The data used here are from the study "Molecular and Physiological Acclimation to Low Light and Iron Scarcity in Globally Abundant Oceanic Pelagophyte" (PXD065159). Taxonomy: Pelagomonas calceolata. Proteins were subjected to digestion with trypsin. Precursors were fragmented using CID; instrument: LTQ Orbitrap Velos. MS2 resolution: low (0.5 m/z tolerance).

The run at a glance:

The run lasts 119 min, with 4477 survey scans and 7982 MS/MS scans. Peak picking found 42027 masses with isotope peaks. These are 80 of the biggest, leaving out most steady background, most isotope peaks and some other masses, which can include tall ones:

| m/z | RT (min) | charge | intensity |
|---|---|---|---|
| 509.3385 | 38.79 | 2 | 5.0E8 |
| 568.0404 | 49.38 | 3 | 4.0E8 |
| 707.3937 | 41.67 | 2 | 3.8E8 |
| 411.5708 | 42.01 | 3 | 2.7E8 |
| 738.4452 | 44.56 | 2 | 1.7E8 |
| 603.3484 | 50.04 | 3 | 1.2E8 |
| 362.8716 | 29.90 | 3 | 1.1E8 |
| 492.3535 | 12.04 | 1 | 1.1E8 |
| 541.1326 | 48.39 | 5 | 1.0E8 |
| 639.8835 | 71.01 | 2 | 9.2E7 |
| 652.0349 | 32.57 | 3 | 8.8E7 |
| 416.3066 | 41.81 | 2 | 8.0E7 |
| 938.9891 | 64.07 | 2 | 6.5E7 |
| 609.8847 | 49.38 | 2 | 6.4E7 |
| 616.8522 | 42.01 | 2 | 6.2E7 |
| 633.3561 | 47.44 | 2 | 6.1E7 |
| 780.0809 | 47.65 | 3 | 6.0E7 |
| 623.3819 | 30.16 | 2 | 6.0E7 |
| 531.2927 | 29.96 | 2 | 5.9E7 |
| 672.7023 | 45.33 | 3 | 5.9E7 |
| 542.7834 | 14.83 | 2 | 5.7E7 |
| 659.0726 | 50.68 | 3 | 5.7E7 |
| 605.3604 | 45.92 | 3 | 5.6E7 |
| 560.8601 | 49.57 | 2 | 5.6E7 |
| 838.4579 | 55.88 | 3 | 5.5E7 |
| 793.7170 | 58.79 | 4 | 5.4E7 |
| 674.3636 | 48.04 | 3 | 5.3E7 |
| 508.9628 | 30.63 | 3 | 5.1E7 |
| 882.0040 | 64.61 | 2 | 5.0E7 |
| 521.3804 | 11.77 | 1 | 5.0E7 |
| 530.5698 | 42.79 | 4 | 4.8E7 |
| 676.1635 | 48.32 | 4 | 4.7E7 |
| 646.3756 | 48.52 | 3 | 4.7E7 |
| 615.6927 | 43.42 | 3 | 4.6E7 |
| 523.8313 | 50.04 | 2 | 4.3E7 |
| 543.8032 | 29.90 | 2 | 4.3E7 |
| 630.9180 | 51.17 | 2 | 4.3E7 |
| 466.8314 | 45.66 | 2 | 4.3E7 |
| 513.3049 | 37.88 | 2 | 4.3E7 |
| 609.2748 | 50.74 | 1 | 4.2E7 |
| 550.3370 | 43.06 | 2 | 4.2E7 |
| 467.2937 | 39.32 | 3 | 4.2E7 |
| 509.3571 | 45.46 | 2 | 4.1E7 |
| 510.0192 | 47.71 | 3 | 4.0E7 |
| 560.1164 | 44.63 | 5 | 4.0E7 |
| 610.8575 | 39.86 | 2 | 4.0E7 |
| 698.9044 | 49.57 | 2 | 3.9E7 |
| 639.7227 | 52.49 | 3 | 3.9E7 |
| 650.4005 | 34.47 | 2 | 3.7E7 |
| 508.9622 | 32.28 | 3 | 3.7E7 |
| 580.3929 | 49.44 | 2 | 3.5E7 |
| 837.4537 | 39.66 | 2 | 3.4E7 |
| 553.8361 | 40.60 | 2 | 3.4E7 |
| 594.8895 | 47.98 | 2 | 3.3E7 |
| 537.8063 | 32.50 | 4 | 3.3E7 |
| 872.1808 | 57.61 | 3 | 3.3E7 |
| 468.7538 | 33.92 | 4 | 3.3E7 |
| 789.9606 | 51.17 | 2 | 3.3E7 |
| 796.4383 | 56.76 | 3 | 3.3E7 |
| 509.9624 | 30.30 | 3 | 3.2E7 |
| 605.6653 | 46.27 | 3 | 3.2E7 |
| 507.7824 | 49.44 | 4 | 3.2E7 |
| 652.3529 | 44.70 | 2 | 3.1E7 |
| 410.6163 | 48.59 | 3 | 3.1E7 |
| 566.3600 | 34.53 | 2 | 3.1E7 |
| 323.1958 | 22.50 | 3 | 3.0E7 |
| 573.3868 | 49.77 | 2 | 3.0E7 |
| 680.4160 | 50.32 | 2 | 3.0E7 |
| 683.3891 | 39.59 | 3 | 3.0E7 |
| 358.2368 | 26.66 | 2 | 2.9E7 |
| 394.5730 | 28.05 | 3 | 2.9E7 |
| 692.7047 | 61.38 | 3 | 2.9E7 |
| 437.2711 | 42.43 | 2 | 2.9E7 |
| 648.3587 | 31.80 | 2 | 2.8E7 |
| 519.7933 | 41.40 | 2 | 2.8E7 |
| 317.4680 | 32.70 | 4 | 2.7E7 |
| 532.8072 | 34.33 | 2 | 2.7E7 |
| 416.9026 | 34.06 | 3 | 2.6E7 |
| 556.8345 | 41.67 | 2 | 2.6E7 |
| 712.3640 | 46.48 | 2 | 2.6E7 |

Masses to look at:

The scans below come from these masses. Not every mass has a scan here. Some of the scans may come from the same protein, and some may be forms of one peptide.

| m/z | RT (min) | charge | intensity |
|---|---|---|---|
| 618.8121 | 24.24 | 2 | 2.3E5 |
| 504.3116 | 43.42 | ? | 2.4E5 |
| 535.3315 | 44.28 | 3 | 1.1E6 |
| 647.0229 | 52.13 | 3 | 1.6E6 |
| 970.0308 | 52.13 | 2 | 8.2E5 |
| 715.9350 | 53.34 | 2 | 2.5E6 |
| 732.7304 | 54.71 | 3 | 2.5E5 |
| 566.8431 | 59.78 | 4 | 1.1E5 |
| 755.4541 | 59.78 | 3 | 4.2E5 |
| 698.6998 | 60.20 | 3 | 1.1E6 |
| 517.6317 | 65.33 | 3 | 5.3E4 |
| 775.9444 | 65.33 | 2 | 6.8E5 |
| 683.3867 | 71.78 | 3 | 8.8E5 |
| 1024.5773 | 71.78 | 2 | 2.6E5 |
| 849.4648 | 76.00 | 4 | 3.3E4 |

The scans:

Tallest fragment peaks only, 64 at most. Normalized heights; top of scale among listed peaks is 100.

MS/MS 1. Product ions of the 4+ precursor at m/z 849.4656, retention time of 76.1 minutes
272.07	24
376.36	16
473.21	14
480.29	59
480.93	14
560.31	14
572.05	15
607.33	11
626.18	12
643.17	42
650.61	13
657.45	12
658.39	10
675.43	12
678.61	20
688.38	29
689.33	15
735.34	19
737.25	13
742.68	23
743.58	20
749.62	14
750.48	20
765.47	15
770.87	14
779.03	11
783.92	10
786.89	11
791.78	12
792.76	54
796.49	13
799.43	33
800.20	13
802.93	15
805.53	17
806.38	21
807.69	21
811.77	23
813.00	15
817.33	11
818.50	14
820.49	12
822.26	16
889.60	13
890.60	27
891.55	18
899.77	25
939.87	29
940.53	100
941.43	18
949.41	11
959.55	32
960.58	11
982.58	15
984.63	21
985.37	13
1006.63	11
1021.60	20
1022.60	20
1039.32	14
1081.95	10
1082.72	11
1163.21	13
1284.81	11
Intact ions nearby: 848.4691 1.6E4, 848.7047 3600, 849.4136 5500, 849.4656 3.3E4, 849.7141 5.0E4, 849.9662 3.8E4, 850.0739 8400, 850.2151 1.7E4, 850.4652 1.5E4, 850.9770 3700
What each peak is:
mz,ion
272.07,y2 +PR
765.47,y7
959.55,y9 +PP
480.29,y9++
799.43,y15++
1284.81,b11
643.17,b11++
792.76,b14++ +AEV
899.77,b16++ +LT
949.41,b17++ +V
984.63,b18++ +A
940.53,b7-H2O or b17-H2O++
960.58,y9 isotope
Peptide call: [TMT6plex]-LATEVSQLAAAAEVLTVAEEPLPPPPPSDPR (60%)

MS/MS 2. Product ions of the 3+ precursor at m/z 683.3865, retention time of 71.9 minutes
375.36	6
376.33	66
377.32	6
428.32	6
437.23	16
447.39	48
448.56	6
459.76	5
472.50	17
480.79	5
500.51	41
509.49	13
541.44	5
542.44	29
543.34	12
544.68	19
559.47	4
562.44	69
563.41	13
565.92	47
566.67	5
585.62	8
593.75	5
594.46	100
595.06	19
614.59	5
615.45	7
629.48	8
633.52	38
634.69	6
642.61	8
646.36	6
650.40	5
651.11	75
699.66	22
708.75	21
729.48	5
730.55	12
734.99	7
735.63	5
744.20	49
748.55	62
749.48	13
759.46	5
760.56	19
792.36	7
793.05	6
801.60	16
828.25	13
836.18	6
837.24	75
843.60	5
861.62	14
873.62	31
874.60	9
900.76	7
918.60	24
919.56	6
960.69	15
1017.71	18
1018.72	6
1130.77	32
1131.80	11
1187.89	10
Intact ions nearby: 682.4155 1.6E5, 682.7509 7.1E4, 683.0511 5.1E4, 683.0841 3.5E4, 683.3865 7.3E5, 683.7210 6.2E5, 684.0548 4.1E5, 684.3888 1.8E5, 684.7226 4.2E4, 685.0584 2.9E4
What each peak is:
mz,ion
376.33,y1 +K[TMT6plex]
447.39,y2 +A
562.44,y3 +D
633.52,y4 +A
748.55,y5 +D
861.62,y6 +L
918.60,y7 +G
542.44,b3 +[TMT6plex]-NVV
629.48,b4 +S
760.56,b5 +M
873.62,b6 +L
960.69,b7 +S
1017.71,b8 +G
509.49,b8++
1130.77,b9 +L
565.92,b9++
1187.89,b10 +G
594.46,b10++
651.11,b11++ +L
708.75,b12++ +D
744.20,b13++ +A
801.60,b14++ +D
837.24,b15++ +A
615.45,y4-H2O
730.55,y5-H2O
843.60,y6-H2O
500.51,b8-H2O++
585.62,b10-H2O++
699.66,b12-H2O++
734.99,b13-H2O++
828.25,b15-H2O++
377.32,y1 isotope
448.56,y2 isotope
543.34,b3 isotope
563.41,y3 isotope
634.69,y4 isotope
749.48,y5 isotope
874.60,b6 isotope
919.56,y7 isotope
1018.72,b8 isotope
1131.80,b9 isotope
Peptide call: [TMT6plex]-NVVSMLSGLGLDADAK[TMT6plex] (99%)

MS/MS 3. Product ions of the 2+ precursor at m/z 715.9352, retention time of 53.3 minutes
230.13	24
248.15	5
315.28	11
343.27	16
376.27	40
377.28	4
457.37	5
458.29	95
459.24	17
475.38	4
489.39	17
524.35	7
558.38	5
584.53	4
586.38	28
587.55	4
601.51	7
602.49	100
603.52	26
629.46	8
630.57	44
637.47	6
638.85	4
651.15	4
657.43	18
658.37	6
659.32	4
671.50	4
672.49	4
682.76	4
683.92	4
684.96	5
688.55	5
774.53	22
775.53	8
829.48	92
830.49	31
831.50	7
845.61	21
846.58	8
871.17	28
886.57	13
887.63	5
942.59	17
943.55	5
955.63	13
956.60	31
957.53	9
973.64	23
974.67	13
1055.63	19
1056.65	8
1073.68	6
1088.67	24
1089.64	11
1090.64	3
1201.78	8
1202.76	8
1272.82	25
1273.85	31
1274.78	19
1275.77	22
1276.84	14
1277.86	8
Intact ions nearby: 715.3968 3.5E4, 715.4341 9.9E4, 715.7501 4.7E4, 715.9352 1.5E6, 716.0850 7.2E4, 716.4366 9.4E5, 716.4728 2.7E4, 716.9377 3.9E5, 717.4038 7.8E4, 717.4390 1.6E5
What each peak is:
mz,ion
376.27,y1 +K[TMT6plex]
489.39,y2 +L
602.49,y3 +L
774.53,y5 +GD
845.61,y6 +A
973.64,y7 +Q
1088.67,y8 +D
343.27,b1 +[TMT6plex]-I
458.29,b2 +D
586.38,b3 +Q
657.43,b4 +A
829.48,b6 +GD
942.59,b7 +L
1055.63,b8 +L
584.53,y3-H2O
955.63,y7-H2O
956.60,y7-NH3
315.28,a1
558.38,a3
629.46,a4
377.28,y1 isotope
459.24,b2 isotope
587.55,b3 isotope
603.52,y3 isotope
658.37,b4 isotope
775.53,y5 isotope
830.49,b6 isotope
846.58,y6 isotope
943.55,b7 isotope
957.53,y7-NH3 isotope
974.67,y7 isotope
1056.65,b8 isotope
1089.64,y8 isotope
Peptide call: [TMT6plex]-IDQAGDLLK[TMT6plex] (98%)

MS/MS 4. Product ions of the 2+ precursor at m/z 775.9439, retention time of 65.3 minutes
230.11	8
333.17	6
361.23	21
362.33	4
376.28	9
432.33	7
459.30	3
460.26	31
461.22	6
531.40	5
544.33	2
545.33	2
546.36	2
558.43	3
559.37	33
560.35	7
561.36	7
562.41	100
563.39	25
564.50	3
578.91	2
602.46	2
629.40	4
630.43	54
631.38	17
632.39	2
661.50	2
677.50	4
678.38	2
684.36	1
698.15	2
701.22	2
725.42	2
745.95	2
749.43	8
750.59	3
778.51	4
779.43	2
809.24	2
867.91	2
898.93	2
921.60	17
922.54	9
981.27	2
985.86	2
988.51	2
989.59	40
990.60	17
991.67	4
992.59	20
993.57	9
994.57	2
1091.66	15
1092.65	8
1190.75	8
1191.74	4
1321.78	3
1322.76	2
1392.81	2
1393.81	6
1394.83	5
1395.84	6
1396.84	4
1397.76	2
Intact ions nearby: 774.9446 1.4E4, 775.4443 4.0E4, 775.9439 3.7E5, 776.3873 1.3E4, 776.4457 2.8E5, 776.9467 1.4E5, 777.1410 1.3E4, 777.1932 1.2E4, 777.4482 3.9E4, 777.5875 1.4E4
What each peak is:
mz,ion
376.28,y1 +K[TMT6plex]
562.41,y2 +W
677.50,y3 +D
921.60,y5 +FP
992.59,y6 +A
1091.66,y7 +V
1190.75,y8 +V
361.23,b1 +[TMT6plex]-M
460.26,b2 +V
559.37,b3 +V
630.43,b4 +A
989.59,b7 +FPD
545.33,y2-NH3
333.17,a1
432.33,a2
531.40,a3
602.46,a4
749.43,a5
362.33,b1 isotope
461.22,b2 isotope
560.35,b3 isotope
563.39,y2 isotope
631.38,b4 isotope
678.38,y3 isotope
922.54,y5 isotope
990.60,b7 isotope
993.57,y6 isotope
1092.65,y7 isotope
1191.74,y8 isotope
Peptide call: [TMT6plex]-MVVAFPDWK[TMT6plex] (98%)

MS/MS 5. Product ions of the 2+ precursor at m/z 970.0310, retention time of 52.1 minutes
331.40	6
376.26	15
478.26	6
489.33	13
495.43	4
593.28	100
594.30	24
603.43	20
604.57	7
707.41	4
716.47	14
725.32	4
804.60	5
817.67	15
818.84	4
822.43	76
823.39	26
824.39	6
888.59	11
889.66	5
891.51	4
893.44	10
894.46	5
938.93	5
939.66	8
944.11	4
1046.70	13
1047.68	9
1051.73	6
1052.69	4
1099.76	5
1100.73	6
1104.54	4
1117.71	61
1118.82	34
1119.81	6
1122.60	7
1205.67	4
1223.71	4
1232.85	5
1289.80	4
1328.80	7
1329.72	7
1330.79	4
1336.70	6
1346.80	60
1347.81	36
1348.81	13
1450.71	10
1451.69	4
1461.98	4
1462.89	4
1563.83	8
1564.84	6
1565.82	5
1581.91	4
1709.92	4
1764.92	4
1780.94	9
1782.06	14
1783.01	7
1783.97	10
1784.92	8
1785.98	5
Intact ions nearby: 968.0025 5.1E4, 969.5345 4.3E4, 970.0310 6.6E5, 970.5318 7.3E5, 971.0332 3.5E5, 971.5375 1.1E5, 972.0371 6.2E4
What each peak is:
mz,ion
376.26,y1 +K[TMT6plex]
489.33,y2 +L
603.43,y3 +N
716.47,y4 +L
817.67,y5 +T
888.59,y6 +A
495.43,y7++ +T
1046.70,y8 +G
1117.71,y9 +A
1232.85,y10 +D
1289.80,y11 +G
1346.80,y12 +G
478.26,b2 +[TMT6plex]-TF
593.28,b3 +D
707.41,b5 +GG
822.43,b6 +D
893.44,b7 +A
1122.60,b10 +GTA
1223.71,b11 +T
1336.70,b12 +L
1450.71,b13 +N
1563.83,b14 +L
1099.76,y9-H2O
1100.73,y9-NH3
1328.80,y12-H2O
1104.54,b10-H2O
1205.67,b11-H2O
594.30,b3 isotope
604.57,y3 isotope
818.84,y5 isotope
823.39,b6 isotope
889.66,y6 isotope
894.46,b7 isotope
1047.68,y8 isotope
1118.82,y9 isotope
1347.81,y12 isotope
1451.69,b13 isotope
1564.84,b14 isotope
Peptide call: [TMT6plex]-TFDGGDAGTATLNLK[TMT6plex] (99%)

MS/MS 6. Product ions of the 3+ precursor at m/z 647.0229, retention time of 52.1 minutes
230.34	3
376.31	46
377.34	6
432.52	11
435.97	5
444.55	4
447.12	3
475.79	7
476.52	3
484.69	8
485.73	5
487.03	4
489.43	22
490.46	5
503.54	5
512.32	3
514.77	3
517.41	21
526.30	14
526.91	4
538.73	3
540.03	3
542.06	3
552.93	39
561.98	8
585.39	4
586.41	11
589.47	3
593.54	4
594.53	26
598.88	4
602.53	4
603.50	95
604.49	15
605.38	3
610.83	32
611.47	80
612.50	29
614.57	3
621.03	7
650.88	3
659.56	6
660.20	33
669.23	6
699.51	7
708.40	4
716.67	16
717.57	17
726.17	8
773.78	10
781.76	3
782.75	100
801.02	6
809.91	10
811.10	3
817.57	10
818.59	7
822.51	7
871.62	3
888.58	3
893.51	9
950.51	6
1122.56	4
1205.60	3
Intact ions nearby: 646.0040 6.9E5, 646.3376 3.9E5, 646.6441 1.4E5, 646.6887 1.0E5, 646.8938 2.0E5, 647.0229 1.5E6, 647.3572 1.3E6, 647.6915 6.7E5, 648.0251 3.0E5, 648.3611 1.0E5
The same neutral mass as scan 5, at another charge and at about the same time. Shared peaks include that scan's b7, b10, y1, y2, y3, y4, y5 and y6.
What each peak is:
mz,ion
376.31,y1 +K[TMT6plex]
489.43,y2 +L
603.50,y3 +N
716.67,y4 +L
817.57,y5 +T
888.58,y6 +A
822.51,b6
893.51,b7 +A
950.51,b8 +G
475.79,b8++
526.30,b9++ +T
1122.56,b10 +A
561.98,b10++
782.75,b14++
586.41,y3-NH3
699.51,y4-NH3
871.62,y6-NH3
517.41,b9-H2O++
552.93,b10-H2O++
1205.60,b11-H2O
660.20,b12-H2O++
377.34,y1 isotope
490.46,y2 isotope
604.49,y3 isotope
818.59,y5 isotope
Peptide call: [TMT6plex]-TFDGGDAGTATLNLK[TMT6plex] (99%)

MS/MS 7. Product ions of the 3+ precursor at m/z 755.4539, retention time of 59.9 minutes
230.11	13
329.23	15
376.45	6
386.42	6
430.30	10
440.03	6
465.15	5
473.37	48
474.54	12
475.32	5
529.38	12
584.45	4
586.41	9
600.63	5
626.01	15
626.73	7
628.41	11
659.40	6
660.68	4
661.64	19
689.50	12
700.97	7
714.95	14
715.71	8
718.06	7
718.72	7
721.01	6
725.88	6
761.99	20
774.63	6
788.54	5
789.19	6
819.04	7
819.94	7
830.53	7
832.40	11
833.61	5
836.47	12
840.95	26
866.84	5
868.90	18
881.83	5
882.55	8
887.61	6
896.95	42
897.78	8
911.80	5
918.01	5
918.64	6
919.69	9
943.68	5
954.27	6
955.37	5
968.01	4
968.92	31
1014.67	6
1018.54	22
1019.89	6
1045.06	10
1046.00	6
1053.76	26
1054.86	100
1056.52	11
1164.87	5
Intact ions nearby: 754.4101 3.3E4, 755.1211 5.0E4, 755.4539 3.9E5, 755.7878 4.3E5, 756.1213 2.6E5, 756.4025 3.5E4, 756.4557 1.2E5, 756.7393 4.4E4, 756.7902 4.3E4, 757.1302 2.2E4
What each peak is:
mz,ion
473.37,y2 +PK[TMT6plex]
689.50,y4 +SE
836.47,y5 +F
626.01,y7++ +GK[TMT6plex]
661.64,y8++ +A
718.06,y9++ +I
819.04,y11++ +DS
868.90,y12++ +V
918.01,y13++ +V
968.92,y14++ +T
329.23,b1 +[TMT6plex]-V
430.30,b2 +T
529.38,b3 +V
628.41,b4 +V
830.53,b6 +DS
943.68,b7 +I
1014.67,b8 +A
714.95,b10++ +GK[TMT6plex]
788.54,b11++ +F
832.40,b12++ +S
896.95,b13++ +E
584.45,y3-H2O
474.54,y2 isotope
Peptide call: [TMT6plex]-VTVVDSIAGK[TMT6plex]FSEPK[TMT6plex] (99%)

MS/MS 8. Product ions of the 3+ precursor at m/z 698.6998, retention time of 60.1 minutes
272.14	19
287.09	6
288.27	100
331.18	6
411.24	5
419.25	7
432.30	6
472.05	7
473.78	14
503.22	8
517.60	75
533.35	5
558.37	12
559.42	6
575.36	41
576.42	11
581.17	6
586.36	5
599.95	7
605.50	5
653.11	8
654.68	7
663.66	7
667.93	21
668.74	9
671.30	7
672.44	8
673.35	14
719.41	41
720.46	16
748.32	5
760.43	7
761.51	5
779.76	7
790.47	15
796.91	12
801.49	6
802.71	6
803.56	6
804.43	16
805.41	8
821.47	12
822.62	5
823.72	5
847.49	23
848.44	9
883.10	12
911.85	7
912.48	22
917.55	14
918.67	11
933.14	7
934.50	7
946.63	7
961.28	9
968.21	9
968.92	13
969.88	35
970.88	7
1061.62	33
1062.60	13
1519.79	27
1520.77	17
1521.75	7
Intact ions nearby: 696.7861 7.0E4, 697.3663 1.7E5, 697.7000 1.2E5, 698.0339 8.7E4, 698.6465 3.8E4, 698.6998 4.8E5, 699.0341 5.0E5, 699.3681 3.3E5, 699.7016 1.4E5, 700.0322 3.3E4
What each peak is:
mz,ion
272.14,y2 +PR
575.36,y4 +FR
288.27,y4++
821.47,y6 +MD
934.50,y7 +L
517.60,y8++ +V
653.11,y11++ +GVD
331.18,b1 +[TMT6plex]-T
432.30,b2 +T
503.22,b3 +A
719.41,b5 +TD
790.47,b6 +A
847.49,b7 +G
946.63,b8 +V
473.78,b8++
1061.62,b9 +D
1519.79,b13
760.43,b13++
558.37,y4-NH3
672.44,y5-H2O
673.35,y5-NH3
804.43,y6-NH3
917.55,y7-NH3
586.36,b4-H2O
720.46,b5 isotope
805.41,y6-NH3 isotope
822.62,y6 isotope
848.44,b7 isotope
1062.60,b9 isotope
1520.77,b13 isotope
Peptide call: [TMT6plex]-TTATDAGVDVLMDFRPR (99%)

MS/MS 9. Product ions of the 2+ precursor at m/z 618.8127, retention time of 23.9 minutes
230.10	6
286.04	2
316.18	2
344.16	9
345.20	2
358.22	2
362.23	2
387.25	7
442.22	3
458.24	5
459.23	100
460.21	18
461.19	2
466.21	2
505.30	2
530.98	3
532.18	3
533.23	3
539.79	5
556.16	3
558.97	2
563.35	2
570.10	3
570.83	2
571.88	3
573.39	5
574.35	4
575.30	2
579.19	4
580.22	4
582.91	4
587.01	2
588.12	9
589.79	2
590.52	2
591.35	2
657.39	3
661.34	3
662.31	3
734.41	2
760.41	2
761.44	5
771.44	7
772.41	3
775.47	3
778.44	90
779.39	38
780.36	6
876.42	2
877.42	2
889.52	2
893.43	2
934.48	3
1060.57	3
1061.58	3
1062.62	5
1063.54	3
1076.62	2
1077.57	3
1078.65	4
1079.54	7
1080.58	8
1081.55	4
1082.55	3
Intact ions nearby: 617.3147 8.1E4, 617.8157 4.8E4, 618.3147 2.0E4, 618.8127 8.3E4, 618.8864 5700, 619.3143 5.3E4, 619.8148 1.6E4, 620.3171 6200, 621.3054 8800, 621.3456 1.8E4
What each peak is:
mz,ion
466.21,y3 +YQR
580.22,y4 +N
778.44,y6 +PT
344.16,b1 +[TMT6plex]-N
459.23,b2 +D
556.16,b3 +P
657.39,b4 +T
771.44,b5 +N
934.48,b6 +Y
1062.62,b7 +Q
760.41,y6-H2O
761.44,y6-NH3
442.22,b2-NH3
316.18,a1
460.21,b2 isotope
772.41,b5 isotope
779.39,y6 isotope
1063.54,b7 isotope
Peptide call: [TMT6plex]-NDPTNYQR (99%)

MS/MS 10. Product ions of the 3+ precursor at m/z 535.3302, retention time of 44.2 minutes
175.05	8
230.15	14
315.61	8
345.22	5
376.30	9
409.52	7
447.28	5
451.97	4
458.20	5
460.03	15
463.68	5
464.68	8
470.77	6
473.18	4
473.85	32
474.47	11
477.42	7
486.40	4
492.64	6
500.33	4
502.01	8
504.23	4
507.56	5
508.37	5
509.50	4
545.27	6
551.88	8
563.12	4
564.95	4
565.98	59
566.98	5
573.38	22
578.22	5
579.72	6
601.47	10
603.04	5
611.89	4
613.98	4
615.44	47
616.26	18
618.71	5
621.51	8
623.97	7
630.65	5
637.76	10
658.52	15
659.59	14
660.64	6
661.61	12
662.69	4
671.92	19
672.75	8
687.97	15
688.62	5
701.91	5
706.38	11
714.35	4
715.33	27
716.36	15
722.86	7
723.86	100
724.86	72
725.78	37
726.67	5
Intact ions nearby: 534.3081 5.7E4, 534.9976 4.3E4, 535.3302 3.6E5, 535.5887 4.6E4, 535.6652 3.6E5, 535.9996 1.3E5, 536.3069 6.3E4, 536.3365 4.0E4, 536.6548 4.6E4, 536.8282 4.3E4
What each peak is:
mz,ion
175.05,y1 +R
545.27,y5
658.52,y6 +L
637.76,y9++ +EK[TMT6plex]E
460.03,b2 +[TMT6plex]-TE
473.85,b4++ +K[TMT6plex]E
565.98,b6++ +LA
615.44,b7++ +V
671.92,b8++ +L
715.33,b9++ +S
706.38,b9-H2O++
Peptide call: [TMT6plex]-TEK[TMT6plex]ELAVLSR (99%)

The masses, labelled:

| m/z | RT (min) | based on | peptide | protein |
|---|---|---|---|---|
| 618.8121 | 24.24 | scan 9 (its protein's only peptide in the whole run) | [TMT6plex]-NDPTNYQR | Transmembrane 9 superfamily member (A0A8J2WZ90) (rests on one peptide) |
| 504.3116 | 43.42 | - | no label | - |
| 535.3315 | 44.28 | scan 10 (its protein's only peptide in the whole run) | [TMT6plex]-TEK[TMT6plex]ELAVLSR | Flagellar associated protein (A0A7S4A4J5) (rests on one peptide) |
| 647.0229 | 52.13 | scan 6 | [TMT6plex]-TFDGGDAGTATLNLK[TMT6plex] | Large ribosomal subunit protein uL4c (A0A8J2S401) |
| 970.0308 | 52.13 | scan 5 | [TMT6plex]-TFDGGDAGTATLNLK[TMT6plex] | Large ribosomal subunit protein uL4c (A0A8J2S401) |
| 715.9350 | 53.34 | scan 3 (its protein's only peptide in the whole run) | [TMT6plex]-IDQAGDLLK[TMT6plex] | PSI-F (A0A7S3ZQ66) (rests on one peptide) |
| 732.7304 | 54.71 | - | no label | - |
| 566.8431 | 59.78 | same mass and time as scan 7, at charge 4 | [TMT6plex]-VTVVDSIAGK[TMT6plex]FSEPK[TMT6plex] | Large ribosomal subunit protein uL4c (A0A8J2S401) |
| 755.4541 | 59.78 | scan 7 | [TMT6plex]-VTVVDSIAGK[TMT6plex]FSEPK[TMT6plex] | Large ribosomal subunit protein uL4c (A0A8J2S401) |
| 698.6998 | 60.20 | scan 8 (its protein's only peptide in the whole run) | [TMT6plex]-TTATDAGVDVLMDFRPR | Uncharacterized protein (A0A7S4A5G4) (rests on one peptide) |
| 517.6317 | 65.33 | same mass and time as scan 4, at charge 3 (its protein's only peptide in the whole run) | [TMT6plex]-MVVAFPDWK[TMT6plex] | EF-hand domain-containing protein (A0A7S3ZPK7) (rests on one peptide) |
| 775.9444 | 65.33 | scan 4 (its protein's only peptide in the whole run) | [TMT6plex]-MVVAFPDWK[TMT6plex] | EF-hand domain-containing protein (A0A7S3ZPK7) (rests on one peptide) |
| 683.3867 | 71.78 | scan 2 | [TMT6plex]-NVVSMLSGLGLDADAK[TMT6plex] | Large ribosomal subunit protein uL4c (A0A8J2S401) |
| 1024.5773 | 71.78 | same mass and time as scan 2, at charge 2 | [TMT6plex]-NVVSMLSGLGLDADAK[TMT6plex] | Large ribosomal subunit protein uL4c (A0A8J2S401) |
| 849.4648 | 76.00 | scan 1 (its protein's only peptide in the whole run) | [TMT6plex]-LATEVSQLAAAAEVLTVAEEPLPPPPPSDPR (uncertain) | U-box domain-containing protein (A0A7S4EAC4), if the peptide is right (rests on one peptide) |

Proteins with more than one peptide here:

- Scans 2, 5, 6 and 7: 3 peptides of Large ribosomal subunit protein uL4c (PECAL_1P05970, A0A8J2S401). These scans cover residues 42-56, 156-170 and 173-188 of its 245 residues.